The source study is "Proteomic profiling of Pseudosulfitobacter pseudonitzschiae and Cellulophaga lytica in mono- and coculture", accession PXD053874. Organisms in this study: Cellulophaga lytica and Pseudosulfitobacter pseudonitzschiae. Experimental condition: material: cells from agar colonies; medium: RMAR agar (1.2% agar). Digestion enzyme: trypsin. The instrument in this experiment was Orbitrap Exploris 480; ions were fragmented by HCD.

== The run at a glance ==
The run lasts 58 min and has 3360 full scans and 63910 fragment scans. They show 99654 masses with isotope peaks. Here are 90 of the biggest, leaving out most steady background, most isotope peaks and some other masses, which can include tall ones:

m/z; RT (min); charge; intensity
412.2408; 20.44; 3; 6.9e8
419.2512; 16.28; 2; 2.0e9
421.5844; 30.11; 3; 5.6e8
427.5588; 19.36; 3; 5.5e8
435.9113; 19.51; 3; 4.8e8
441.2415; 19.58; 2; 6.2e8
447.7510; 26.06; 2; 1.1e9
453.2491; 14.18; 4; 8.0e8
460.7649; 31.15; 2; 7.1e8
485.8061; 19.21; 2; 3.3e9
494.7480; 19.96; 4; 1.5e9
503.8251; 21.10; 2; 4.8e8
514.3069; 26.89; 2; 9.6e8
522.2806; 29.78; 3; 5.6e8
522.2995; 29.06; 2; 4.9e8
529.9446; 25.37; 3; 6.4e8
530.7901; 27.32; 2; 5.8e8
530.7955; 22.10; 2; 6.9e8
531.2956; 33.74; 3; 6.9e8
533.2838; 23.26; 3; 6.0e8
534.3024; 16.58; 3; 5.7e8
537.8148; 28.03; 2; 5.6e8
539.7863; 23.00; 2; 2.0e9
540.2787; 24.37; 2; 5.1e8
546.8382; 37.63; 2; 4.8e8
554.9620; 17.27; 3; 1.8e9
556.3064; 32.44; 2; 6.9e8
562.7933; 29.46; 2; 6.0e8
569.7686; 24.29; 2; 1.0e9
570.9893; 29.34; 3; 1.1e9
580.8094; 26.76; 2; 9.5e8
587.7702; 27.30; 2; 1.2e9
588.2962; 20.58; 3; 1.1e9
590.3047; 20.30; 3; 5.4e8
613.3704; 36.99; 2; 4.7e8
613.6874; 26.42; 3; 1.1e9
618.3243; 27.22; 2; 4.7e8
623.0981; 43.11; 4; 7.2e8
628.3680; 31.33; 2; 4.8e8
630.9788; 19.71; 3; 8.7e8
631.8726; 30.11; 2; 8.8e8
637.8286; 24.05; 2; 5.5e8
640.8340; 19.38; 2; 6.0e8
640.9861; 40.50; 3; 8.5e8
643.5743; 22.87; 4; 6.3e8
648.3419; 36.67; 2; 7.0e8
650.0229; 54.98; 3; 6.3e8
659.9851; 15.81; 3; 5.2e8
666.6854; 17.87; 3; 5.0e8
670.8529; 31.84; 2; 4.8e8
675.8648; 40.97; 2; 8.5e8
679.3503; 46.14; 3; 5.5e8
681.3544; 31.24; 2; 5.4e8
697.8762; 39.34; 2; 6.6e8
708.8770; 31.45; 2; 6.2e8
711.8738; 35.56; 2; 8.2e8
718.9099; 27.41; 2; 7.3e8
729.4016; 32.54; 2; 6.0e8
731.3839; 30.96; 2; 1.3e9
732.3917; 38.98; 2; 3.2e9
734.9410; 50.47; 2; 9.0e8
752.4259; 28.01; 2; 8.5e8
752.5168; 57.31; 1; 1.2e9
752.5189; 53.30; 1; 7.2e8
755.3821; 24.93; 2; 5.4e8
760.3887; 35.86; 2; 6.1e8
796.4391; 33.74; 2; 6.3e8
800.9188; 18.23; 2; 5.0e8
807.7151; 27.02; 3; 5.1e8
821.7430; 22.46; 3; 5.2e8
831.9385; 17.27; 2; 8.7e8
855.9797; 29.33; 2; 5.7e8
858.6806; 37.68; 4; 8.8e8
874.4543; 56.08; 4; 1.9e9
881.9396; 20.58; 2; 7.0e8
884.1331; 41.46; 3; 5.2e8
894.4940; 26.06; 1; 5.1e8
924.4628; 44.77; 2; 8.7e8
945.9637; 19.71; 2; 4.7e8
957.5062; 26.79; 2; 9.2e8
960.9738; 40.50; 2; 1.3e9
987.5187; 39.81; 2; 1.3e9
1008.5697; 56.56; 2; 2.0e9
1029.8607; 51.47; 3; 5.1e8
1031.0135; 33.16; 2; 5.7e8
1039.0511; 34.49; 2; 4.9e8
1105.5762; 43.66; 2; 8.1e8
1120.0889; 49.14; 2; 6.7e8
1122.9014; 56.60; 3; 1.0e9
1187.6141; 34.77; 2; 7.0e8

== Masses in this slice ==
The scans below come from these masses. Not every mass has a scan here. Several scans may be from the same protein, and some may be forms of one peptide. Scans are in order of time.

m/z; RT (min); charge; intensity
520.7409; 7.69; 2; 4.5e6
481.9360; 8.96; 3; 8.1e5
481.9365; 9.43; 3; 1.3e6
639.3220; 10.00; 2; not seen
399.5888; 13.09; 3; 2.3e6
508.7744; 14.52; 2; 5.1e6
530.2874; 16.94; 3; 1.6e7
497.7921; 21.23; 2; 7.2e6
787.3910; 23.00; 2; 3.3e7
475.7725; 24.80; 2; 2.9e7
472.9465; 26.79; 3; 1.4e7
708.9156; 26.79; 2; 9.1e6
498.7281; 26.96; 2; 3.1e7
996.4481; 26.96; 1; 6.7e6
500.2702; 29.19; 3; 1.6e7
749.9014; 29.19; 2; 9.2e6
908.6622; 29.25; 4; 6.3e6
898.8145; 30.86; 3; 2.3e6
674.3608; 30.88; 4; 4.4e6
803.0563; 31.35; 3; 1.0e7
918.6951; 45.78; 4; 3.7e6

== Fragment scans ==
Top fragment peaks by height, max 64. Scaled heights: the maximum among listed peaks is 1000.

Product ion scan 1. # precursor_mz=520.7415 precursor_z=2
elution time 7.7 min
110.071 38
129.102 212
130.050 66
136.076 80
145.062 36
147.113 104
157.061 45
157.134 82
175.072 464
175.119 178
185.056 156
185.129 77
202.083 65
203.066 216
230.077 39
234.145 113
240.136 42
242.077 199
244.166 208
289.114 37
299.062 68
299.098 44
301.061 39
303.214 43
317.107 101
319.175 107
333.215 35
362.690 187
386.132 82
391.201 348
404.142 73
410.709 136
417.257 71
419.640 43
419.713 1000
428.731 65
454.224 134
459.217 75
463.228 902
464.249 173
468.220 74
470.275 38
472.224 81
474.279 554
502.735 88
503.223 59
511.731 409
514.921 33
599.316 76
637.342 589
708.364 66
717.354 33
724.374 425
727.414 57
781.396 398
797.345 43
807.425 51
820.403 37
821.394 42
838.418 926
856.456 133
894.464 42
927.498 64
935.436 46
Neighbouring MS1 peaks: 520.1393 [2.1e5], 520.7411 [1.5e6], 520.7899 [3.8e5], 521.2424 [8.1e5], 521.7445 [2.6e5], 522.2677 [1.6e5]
First choice: DSGGSYGNKR (very high, 99%)
Ion assignments: 136.076 imm(Y), 145.062 internal SG, 175.072 a2, 175.119 y1, 185.056 b2-H2O, 202.083 internal SGG, 203.066 b2, 242.077 b3-H2O, 289.114 a4, 299.098 b4-H2O, 303.214 y2, 317.107 b4, 319.175 y5 2+, 362.690 y6 2+, 386.132 b5-H2O, 391.201 y7 2+, 404.142 b5, 410.709 y8-H2O 2+, 417.257 y3, 419.713 y8 2+, 454.224 y9-H2O 2+, 463.228 y9 2+, 474.279 y4, 511.731 prec-H2O 2+, 637.342 y5, 724.374 y6, 781.396 y7, 820.403 y8-H2O, 821.394 y8-NH3, 838.418 y8

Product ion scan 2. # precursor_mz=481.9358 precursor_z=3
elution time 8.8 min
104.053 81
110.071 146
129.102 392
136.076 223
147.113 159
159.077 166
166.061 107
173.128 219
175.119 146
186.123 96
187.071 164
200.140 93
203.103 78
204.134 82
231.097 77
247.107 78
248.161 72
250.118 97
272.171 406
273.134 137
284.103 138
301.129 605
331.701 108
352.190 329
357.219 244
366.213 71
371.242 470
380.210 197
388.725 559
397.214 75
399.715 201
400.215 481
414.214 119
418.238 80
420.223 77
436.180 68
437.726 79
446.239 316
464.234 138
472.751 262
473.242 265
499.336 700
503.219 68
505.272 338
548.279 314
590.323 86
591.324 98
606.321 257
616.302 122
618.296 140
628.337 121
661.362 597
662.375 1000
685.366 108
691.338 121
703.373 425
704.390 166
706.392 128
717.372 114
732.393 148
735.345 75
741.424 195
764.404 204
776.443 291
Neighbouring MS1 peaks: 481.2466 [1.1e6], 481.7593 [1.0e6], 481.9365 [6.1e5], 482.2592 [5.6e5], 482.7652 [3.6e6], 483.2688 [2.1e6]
First choice: GKNKAEIPTSGSVR (high, 95%)
Ion assignments: 175.119 y1, 186.123 b2, 272.171 a3, 352.190 y7 2+, 371.242 internal KNK, 400.215 y8-NH3 2+, 418.238 y4, 505.272 y5, 606.321 y6, 628.337 b6, 685.366 y7-H2O, 703.373 y7, 741.424 b7
Probable co-eluting peptide: YHIQTSGR, 2+, precursor 481.25. Ions: 301.129 b2, 414.214 b3, 420.223 y4, 548.279 y5, 661.362 y6

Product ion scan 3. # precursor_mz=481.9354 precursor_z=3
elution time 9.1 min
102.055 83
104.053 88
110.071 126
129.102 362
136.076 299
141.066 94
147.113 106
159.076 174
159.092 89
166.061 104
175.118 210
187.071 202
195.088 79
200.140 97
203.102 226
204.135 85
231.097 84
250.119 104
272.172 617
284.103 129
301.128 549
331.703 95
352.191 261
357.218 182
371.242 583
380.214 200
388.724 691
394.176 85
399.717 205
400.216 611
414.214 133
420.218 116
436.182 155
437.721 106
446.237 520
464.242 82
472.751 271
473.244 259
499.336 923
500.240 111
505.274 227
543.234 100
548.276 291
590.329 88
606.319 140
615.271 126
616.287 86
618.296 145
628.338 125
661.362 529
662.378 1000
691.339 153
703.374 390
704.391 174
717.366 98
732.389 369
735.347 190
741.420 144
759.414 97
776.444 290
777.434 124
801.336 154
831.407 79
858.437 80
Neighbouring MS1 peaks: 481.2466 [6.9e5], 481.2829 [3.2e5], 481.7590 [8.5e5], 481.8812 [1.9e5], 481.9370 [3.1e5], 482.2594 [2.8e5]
Same precursor as scan 2 and at about the same time. Shared peaks include that scan's b6, b7, y1, y5, y6, y7 and y7 2+.
First choice: GKNKAEIPTSGSVR (high, 85%) or anything else (very low, 15%)
Ion assignments: 102.055 imm(E), 175.118 y1, 272.172 a3, 352.191 y7 2+, 371.242 internal KNK, 400.216 y8-NH3 2+, 464.242 y9-H2O 2+, 473.244 y9 2+, 505.274 y5, 606.319 y6, 628.338 b6, 703.374 y7, 741.420 b7
Probable co-eluting peptide: YHIQTSGR, 2+, precursor 481.25. Ions: 301.128 b2, 414.214 b3, 420.218 y4, 548.276 y5, 661.362 y6

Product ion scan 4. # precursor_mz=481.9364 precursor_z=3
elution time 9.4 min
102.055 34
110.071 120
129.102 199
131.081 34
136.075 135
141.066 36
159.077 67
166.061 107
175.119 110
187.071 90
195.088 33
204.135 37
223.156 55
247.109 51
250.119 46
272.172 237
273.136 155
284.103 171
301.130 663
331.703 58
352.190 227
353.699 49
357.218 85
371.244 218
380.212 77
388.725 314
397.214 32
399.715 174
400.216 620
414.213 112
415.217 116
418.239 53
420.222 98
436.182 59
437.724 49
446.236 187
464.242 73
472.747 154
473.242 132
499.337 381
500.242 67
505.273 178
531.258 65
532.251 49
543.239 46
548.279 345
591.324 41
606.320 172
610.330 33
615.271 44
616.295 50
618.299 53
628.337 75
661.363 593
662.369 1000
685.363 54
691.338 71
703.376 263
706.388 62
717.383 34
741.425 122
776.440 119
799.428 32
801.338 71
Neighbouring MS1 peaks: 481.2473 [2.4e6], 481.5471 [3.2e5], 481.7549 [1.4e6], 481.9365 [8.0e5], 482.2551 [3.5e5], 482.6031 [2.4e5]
The same precursor as scan 2. Shared peaks include scan 2's b6, b7, y1, y4, y5, y6, y7 and y7 2+.
First choice: GKNKAEIPTSGSVR (high, 90%)
Ion assignments: 102.055 imm(E), 175.119 y1, 272.172 a3, 352.190 y7 2+, 400.216 y8-NH3 2+, 418.239 y4, 505.273 y5, 606.320 y6, 610.330 b6-H2O, 628.337 b6, 685.363 y7-H2O, 703.376 y7, 741.425 b7, 799.428 y8-NH3
Probable co-eluting peptide: YHIQTSGR, 2+, precursor 481.25. Ions: 301.130 b2, 414.213 b3, 420.222 y4, 548.279 y5, 661.363 y6

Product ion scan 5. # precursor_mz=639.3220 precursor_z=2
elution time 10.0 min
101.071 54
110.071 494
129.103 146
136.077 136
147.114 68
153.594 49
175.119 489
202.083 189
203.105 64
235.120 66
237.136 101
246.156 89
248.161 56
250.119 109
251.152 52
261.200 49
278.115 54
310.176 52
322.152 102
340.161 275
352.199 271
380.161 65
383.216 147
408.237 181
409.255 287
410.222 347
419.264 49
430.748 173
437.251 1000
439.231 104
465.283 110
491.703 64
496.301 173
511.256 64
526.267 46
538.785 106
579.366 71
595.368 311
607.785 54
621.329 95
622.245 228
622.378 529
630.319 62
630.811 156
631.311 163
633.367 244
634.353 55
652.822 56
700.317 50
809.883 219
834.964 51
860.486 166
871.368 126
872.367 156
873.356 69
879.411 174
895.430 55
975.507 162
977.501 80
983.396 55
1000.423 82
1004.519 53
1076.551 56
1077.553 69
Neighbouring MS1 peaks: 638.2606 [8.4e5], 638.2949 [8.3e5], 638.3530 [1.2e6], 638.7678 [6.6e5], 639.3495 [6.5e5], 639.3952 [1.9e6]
First choice: SNTDGGIHLHAR (very high, 99%)
Ion assignments: 110.071 imm(H), 175.119 y1, 202.083 b2, 246.156 y2, 383.216 y3, 430.748 y8 2+, 496.301 y4, 538.785 y10 2+, 630.319 prec-H2O 2+, 630.811 prec-NH3 2+, 631.311 prec-NH3 2+ isotope, 860.486 y8, 895.430 b9, 975.507 y9

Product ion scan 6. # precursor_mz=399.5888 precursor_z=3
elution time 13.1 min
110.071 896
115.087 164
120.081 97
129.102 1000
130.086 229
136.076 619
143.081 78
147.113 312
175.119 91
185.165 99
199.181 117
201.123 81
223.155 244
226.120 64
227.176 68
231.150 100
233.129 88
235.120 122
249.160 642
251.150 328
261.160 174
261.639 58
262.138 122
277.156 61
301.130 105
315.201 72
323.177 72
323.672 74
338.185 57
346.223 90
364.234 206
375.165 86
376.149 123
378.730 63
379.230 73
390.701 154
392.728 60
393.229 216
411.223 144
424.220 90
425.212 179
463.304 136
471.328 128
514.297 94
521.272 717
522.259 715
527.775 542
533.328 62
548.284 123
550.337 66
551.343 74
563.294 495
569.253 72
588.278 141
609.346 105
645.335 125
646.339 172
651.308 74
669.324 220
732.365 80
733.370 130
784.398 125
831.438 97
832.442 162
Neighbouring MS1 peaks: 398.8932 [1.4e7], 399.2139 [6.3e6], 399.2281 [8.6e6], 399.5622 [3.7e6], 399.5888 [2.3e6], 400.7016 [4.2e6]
First choice: KLSFIHPVKK (low, 60%) or anything else (low, 40%)
Ion assignments: 110.071 imm(H), 120.081 imm(F), 129.102 y1-H2O, 130.086 y1-NH3, 147.113 y1, 471.328 y4
Probable co-eluting peptide: HLIVSPHYTK, 3+, precursor 398.89. Ions: 251.150 b2, 364.234 b3, 411.223 y3, 463.304 b4, 548.284 y4, 550.337 b5, 645.335 y5, 732.365 y6, 831.438 y7

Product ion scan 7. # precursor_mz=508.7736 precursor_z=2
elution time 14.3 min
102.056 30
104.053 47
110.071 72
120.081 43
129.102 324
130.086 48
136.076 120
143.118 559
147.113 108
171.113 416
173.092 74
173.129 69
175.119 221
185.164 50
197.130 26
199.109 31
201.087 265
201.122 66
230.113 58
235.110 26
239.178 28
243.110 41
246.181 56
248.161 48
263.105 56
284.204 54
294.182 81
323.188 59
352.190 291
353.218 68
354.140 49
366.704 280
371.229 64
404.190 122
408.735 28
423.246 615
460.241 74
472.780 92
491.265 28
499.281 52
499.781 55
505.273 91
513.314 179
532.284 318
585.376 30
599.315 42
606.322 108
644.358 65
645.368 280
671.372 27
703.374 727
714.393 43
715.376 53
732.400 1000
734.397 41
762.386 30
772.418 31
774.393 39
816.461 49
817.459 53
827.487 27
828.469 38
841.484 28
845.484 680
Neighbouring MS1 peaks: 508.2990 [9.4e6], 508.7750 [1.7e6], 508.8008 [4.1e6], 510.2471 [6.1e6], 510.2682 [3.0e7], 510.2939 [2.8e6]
Relative to scan 3, this peptide measures about 427.25 Da lighter. Recurring here: that scan's y1, y5, y6, y7 and y7 2+. Moved by the same mass: scan 3's b6 to 201.087 (b2 here).
First choice: AEIPTSGSVR (very high, 99%)
Ion assignments: 102.056 imm(E), 173.092 a2, 175.119 y1, 201.087 b2, 352.190 y7 2+, 408.735 y8 2+, 505.273 y5, 606.322 y6, 703.374 y7, 816.461 y8
Probable co-eluting peptide: AVISLKNDR, 2+, precursor 508.30. Ions: 171.113 b2, 371.229 b4, 404.190 y3, 532.284 y4, 645.368 y5, 732.400 y6, 841.484 b8, 845.484 y7

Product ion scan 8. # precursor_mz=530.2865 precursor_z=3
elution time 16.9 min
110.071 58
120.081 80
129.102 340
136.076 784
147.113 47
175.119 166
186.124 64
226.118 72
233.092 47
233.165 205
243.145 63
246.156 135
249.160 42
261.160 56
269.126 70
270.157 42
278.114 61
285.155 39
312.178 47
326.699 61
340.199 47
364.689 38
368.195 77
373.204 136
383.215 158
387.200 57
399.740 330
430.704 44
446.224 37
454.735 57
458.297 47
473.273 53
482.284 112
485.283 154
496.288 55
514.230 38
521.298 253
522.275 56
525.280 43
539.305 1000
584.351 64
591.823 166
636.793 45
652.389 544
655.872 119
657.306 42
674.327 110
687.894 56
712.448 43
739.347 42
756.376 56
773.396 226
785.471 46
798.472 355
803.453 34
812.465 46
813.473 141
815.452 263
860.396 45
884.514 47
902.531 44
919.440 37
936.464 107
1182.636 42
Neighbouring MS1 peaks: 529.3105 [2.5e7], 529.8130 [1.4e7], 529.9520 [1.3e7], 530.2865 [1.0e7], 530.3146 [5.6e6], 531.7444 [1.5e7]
First choice: YNKPGNVYLGVAHR at M+1 (very high, 99%)
Ion assignments: 110.071 imm(H), 136.076 imm(Y), 175.119 y1, 243.145 internal NK, 269.126 internal PGN, 270.157 y5 2+, 278.114 b2, 312.178 y2, 326.699 y6 2+, 340.199 internal NKP, 368.195 internal PGNV, 383.215 y3, 387.200 b7 2+, 482.284 y4, 522.275 y5-NH3, 525.280 b9 2+, 539.305 y5, 591.823 y11 2+, 652.389 y6, 655.872 y12 2+, 657.306 b6-NH3, 674.327 b6, 756.376 b7-NH3, 773.396 b7, 815.452 y7, 919.440 b8-NH3, 936.464 b8, 1182.636 y11

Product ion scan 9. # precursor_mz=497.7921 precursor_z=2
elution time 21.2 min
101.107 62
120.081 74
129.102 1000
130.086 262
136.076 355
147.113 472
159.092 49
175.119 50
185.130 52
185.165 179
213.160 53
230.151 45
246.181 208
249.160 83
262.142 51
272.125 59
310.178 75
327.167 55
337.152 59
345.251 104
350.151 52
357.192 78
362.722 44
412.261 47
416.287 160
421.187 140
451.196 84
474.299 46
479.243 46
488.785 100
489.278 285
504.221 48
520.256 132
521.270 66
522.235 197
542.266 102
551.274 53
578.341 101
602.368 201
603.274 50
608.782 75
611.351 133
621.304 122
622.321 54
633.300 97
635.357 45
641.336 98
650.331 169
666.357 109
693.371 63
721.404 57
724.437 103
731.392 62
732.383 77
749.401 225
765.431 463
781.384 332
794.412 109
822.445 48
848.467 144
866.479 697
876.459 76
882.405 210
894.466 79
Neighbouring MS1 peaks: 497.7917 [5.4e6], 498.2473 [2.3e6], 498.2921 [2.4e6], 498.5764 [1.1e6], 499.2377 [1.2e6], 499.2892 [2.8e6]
First choice: KTYWAVVK (very high, 99%)
Ion assignments: 101.107 a1, 129.102 y1-H2O, 130.086 y1-NH3, 136.076 imm(Y), 147.113 y1, 159.092 imm(W), 230.151 b2, 246.181 y2, 345.251 y3, 350.151 internal YW, 357.192 internal WAV, 416.287 y4, 421.187 internal YWA, 451.196 internal TYW, 488.785 prec-H2O 2+, 489.278 prec-NH3 2+, 520.256 internal YWAV, 522.235 internal TYWA, 602.368 y5, 633.300 b5-NH3, 650.331 b5, 721.404 a6, 731.392 b6-H2O, 749.401 b6, 765.431 y6, 848.467 b7, 866.479 y7

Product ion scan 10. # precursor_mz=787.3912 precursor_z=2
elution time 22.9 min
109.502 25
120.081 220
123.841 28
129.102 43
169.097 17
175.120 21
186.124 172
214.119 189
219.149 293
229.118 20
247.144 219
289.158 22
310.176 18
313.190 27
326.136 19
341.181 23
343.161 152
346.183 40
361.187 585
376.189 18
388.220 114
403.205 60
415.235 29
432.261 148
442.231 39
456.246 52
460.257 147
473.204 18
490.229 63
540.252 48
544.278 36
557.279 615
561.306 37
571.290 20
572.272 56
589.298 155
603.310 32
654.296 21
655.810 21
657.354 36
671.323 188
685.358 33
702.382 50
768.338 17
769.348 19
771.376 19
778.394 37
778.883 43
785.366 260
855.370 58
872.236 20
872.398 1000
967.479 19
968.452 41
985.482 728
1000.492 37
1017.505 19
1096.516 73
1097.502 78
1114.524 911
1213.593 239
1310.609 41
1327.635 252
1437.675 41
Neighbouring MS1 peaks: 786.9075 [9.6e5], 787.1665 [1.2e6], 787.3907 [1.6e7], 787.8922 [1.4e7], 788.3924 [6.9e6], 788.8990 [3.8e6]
First choice: FVNVEISNNPGGGGGR (very high, 99%)
Ion assignments: 120.081 imm(F), 175.120 y1, 186.124 internal VN-CO, 214.119 internal VN, 219.149 a2, 229.118 internal VE, 247.144 b2, 313.190 internal VNV, 343.161 internal NVE, 346.183 y4, 361.187 b3, 403.205 y5, 432.261 a4, 442.231 internal VNVE, 456.246 internal NVEI, 460.257 b4, 540.252 y7-NH3, 557.279 y7, 561.306 a5, 571.290 b5-H2O, 572.272 b5-NH3, 589.298 b5, 654.296 y8-NH3, 655.810 y14-NH3 2+, 671.323 y8, 685.358 b6-NH3, 702.382 b6, 768.338 y9-NH3, 778.883 prec-NH3 2+, 785.366 y9, 855.370 y10-NH3, 872.398 y10, 967.479 y11-H2O, 968.452 y11-NH3, 985.482 y11, 1017.505 b9, 1096.516 y12-H2O, 1097.502 y12-NH3, 1114.524 y12, 1213.593 y13, 1310.609 y14-NH3, 1327.635 y14

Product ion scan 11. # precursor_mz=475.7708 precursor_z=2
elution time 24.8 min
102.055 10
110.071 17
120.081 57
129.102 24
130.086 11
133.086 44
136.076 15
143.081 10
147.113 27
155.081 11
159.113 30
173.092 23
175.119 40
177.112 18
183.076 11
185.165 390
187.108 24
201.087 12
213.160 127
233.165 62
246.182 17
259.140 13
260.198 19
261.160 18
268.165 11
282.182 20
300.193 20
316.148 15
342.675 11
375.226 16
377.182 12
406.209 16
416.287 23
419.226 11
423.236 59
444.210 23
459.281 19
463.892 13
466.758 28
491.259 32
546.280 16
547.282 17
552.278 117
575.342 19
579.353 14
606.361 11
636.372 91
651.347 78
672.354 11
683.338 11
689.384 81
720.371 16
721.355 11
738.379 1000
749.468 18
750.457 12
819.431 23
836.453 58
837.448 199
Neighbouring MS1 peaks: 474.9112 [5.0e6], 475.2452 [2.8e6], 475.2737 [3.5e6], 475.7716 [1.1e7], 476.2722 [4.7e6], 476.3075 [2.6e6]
First choice: IVSVEFTR (very high, 99%)
Ion assignments: 102.055 imm(E), 120.081 imm(F), 159.113 internal VS-CO, 175.119 y1, 185.165 a2, 187.108 internal VS, 213.160 b2, 259.140 y2-NH3, 282.182 b3-H2O, 300.193 b3, 316.148 internal SVE, 406.209 y3-NH3, 419.226 y7 2+, 423.236 y3, 552.278 y4, 651.347 y5, 720.371 y6-H2O, 721.355 y6-NH3, 738.379 y6, 819.431 y7-H2O, 837.448 y7

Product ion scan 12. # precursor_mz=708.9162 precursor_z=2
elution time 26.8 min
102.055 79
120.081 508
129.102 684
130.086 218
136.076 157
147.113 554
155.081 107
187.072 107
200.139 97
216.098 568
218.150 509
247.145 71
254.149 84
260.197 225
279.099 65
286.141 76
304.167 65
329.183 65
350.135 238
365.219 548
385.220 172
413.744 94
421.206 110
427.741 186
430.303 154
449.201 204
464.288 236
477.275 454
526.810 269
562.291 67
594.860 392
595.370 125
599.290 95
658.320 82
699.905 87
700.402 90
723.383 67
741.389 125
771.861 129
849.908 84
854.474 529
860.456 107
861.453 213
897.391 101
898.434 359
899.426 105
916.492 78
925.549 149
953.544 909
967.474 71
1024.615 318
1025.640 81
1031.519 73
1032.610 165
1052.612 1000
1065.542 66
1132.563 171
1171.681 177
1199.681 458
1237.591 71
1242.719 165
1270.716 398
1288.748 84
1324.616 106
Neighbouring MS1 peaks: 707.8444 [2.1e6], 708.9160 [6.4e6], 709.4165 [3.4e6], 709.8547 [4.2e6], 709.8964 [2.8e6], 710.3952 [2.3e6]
First choice: LDRPTTGIVVFAK (very high, 99%)
Ion assignments: 120.081 imm(F), 129.102 y1-H2O, 130.086 y1-NH3, 147.113 y1, 200.139 y2-H2O, 218.150 y2, 247.145 internal VF, 365.219 y3, 385.220 b3, 427.741 b8 2+, 464.288 y4, 477.275 b9 2+, 526.810 b10 2+, 594.860 y11 2+, 699.905 prec-H2O 2+, 700.402 prec-NH3 2+, 723.383 b7-H2O, 741.389 b7, 854.474 b8, 925.549 a9, 953.544 b9, 1024.615 a10, 1032.610 y10, 1052.612 b10, 1171.681 y11-NH3, 1199.681 b11, 1242.719 a12, 1270.716 b12

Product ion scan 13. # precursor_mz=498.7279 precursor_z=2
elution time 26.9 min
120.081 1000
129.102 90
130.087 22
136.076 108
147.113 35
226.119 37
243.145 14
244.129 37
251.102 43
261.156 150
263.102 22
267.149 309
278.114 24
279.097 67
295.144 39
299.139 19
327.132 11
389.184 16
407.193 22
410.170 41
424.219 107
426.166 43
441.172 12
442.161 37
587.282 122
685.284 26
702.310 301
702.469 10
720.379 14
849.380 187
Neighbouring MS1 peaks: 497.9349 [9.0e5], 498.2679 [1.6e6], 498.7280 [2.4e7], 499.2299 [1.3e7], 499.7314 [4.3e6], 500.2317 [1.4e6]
First choice: FFDYYNK (very high, 99%)
Ion assignments: 120.081 imm(F), 129.102 y1-H2O, 130.087 y1-NH3, 136.076 imm(Y), 147.113 y1, 243.145 y2-H2O, 244.129 y2-NH3, 251.102 internal DY-CO, 261.156 y2, 263.102 internal FD, 267.149 a2, 278.114 internal YN, 279.097 internal DY, 295.144 b2, 299.139 internal YY-CO, 327.132 internal YY, 407.193 y3-NH3, 410.170 b3, 424.219 y3, 426.166 internal FDY, 442.161 internal DYY, 587.282 y4, 685.284 y5-NH3, 702.310 y5, 849.380 y6

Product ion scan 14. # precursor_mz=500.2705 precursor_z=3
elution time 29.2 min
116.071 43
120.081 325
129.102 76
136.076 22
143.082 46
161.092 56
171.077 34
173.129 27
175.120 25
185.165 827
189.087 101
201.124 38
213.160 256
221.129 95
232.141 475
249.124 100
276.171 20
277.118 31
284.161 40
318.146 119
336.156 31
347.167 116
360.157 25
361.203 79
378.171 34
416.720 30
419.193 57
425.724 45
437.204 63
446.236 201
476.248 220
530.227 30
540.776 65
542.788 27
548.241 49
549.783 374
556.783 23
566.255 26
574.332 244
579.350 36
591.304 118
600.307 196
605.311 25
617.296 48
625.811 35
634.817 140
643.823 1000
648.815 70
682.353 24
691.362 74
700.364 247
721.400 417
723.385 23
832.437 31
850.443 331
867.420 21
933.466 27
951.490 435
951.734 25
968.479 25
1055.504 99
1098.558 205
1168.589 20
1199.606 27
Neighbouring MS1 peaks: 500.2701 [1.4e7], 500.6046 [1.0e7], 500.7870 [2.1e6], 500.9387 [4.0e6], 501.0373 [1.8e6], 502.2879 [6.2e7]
First choice: VLSTFTEFKVDGR (very high, 99%)
Ion assignments: 120.081 imm(F), 161.092 internal ST-CO, 171.077 internal ST-H2O, 173.129 internal LS-CO, 175.120 y1, 185.165 a2, 189.087 internal ST, 201.124 internal LS, 213.160 b2, 221.129 internal TF-CO, 232.141 y2, 249.124 internal TF, 276.171 internal FK, 277.118 internal EF, 318.146 internal STF-H2O, 336.156 internal STF, 347.167 y3, 361.203 y6 2+, 416.720 y7-H2O 2+, 425.724 y7 2+, 437.204 internal STFT, 446.236 y4, 476.248 y8 2+, 540.776 y9-H2O 2+, 549.783 y9 2+, 574.332 y5, 591.304 y10-H2O 2+, 600.307 y10 2+, 634.817 y11-H2O 2+, 643.823 y11 2+, 691.362 y12-H2O 2+, 700.364 y12 2+, 721.400 y6, 832.437 y7-H2O, 850.443 y7, 951.490 y8, 1098.558 y9, 1199.606 y10

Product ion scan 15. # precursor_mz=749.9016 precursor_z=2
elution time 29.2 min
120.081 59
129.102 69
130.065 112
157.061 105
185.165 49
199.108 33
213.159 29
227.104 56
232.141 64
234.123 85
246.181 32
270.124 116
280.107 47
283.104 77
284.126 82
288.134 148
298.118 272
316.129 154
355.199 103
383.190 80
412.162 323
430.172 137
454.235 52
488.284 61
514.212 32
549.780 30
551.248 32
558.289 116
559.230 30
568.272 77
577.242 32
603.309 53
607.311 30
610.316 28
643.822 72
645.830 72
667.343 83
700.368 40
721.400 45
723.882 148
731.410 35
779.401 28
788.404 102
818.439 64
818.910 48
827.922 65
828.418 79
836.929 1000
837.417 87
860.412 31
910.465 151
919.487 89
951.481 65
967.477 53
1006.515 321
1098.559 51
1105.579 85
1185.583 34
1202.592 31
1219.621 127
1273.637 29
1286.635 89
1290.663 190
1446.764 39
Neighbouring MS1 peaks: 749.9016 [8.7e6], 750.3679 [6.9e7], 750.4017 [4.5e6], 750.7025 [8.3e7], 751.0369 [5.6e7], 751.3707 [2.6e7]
The same neutral mass as scan 14, at another charge and at about the same time. Recurring here: that scan's b2, y2, y6, y8, y9, y9 2+, y11 2+ and y12 2+.
First choice: VLSTFTEFKVDGR (high, 90%)
Ion assignments: 120.081 imm(F), 185.165 a2, 213.159 b2, 232.141 y2, 549.780 y9 2+, 643.822 y11 2+, 700.368 y12 2+, 721.400 y6, 951.481 y8, 1098.559 y9, 1286.635 y11
Probable co-eluting peptide: EWNFPEGVANVSTSKDQNVK, 3+, precursor 750.37. Ions: 246.181 y2, 316.129 b2, 430.172 b3, 488.284 y4, 577.242 b4, 603.309 y5, 818.439 y7, 919.487 y8, 1006.515 y9, 1105.579 y10, 1219.621 y11, 1290.663 y12

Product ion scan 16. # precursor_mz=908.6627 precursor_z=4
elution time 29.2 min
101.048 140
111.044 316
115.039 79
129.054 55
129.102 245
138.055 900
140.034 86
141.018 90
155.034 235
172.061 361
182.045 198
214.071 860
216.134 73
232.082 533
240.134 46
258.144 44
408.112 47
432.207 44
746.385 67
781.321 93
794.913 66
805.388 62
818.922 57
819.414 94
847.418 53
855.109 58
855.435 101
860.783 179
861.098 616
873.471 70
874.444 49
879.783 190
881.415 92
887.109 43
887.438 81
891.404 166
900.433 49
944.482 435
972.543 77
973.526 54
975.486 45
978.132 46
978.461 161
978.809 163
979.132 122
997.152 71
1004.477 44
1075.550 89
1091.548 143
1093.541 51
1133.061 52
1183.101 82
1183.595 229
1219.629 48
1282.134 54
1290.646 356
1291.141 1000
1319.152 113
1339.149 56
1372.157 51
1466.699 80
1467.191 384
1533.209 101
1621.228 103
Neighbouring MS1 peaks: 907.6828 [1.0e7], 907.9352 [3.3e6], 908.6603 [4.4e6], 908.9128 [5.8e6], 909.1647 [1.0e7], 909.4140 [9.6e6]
First choice: no reliable match

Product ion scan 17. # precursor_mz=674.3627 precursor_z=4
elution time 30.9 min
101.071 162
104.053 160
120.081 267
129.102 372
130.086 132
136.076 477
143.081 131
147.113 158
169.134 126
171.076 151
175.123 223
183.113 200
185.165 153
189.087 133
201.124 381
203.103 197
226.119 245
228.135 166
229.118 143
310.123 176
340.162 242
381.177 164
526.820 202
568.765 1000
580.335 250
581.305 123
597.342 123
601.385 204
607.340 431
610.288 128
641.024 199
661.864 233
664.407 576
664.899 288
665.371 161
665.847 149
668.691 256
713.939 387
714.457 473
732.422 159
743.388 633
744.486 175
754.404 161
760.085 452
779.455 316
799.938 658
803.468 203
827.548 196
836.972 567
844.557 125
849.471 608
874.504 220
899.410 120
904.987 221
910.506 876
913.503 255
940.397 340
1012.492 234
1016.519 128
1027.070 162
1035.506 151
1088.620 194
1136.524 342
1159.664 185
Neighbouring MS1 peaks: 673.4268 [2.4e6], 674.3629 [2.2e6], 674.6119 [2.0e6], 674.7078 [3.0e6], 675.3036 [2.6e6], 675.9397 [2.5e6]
First choice: EVSTPQNLQVLYEDNHIIAINKR (very high, 99%)
Ion assignments: 101.071 imm(Q), 136.076 imm(Y), 201.124 a2, 229.118 b2, 340.162 internal PQN, 581.305 internal PQNLQ, 597.342 y10 2+, 601.385 y5, 661.864 y11 2+, 714.457 y6, 743.388 y12 2+, 760.085 y19 3+, 799.938 y13 2+, 827.548 y7, 849.471 y14 2+, 904.987 y15-NH3 2+, 913.503 y15 2+, 1027.070 y17 2+

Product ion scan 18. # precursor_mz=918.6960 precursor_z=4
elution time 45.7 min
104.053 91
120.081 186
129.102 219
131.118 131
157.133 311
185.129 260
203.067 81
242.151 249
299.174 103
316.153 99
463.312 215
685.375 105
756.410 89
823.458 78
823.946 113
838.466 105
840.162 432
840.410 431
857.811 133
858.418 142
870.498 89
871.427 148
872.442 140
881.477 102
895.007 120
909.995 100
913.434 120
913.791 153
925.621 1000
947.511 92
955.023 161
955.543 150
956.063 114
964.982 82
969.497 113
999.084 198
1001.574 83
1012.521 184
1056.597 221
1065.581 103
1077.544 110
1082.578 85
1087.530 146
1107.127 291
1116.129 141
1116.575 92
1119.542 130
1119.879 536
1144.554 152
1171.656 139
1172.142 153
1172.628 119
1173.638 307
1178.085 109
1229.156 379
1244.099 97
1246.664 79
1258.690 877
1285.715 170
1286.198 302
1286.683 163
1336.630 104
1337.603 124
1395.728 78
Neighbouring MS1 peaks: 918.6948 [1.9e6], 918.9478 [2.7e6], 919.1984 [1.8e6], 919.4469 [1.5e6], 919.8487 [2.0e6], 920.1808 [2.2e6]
First choice: no reliable match

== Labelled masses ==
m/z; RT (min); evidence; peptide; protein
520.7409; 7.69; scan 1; DSGGSYGNKR; RNA helicase (F0RHQ0)
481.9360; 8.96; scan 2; GKNKAEIPTSGSVR; RNA helicase (F0RHQ0)
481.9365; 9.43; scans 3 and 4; GKNKAEIPTSGSVR; RNA helicase (F0RHQ0)
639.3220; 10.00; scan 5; SNTDGGIHLHAR; Pseudouridine synthase (F0RAC8)
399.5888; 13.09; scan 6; KLSFIHPVKK (uncertain); Pseudouridine synthase (F0RAC8), if the peptide is right
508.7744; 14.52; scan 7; AEIPTSGSVR; RNA helicase (F0RHQ0)
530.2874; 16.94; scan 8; YNKPGNVYLGVAHR at M+1; Pseudouridine synthase (F0RAC8)
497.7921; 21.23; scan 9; KTYWAVVK; Pseudouridine synthase (F0RAC8)
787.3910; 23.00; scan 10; FVNVEISNNPGGGGGR; RNA helicase (F0RHQ0)
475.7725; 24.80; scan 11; IVSVEFTR; RNA helicase (F0RHQ0)
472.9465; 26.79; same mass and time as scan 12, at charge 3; LDRPTTGIVVFAK; Pseudouridine synthase (F0RAC8)
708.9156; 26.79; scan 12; LDRPTTGIVVFAK; Pseudouridine synthase (F0RAC8)
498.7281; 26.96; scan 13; FFDYYNK; RNA helicase (F0RHQ0)
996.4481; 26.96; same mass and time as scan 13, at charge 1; FFDYYNK; RNA helicase (F0RHQ0)
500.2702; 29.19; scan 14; VLSTFTEFKVDGR; RNA helicase (F0RHQ0)
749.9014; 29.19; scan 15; VLSTFTEFKVDGR; RNA helicase (F0RHQ0)
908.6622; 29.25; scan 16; not assigned; -
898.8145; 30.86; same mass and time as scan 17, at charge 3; EVSTPQNLQVLYEDNHIIAINKR; Pseudouridine synthase (F0RAC8)
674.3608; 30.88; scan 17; EVSTPQNLQVLYEDNHIIAINKR; Pseudouridine synthase (F0RAC8)
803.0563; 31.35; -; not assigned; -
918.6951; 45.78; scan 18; not assigned; -

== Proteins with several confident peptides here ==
- Scans 1, 2, 3, 4, 7, 10, 11, 13, 14 and 15: 7 peptides of RNA helicase (Celly_0324, F0RHQ0). These scans cover residues 420-434, 453-466, 519-547 and 588-597 of its 602 residues.
- Scans 5, 8, 9, 12 and 17: 5 peptides of Pseudouridine synthase (Celly_2674, F0RAC8). These scans cover residues 5-27, 54-80, 99-106 and 192-203 of its 232 residues. Scan 6 may belong here too.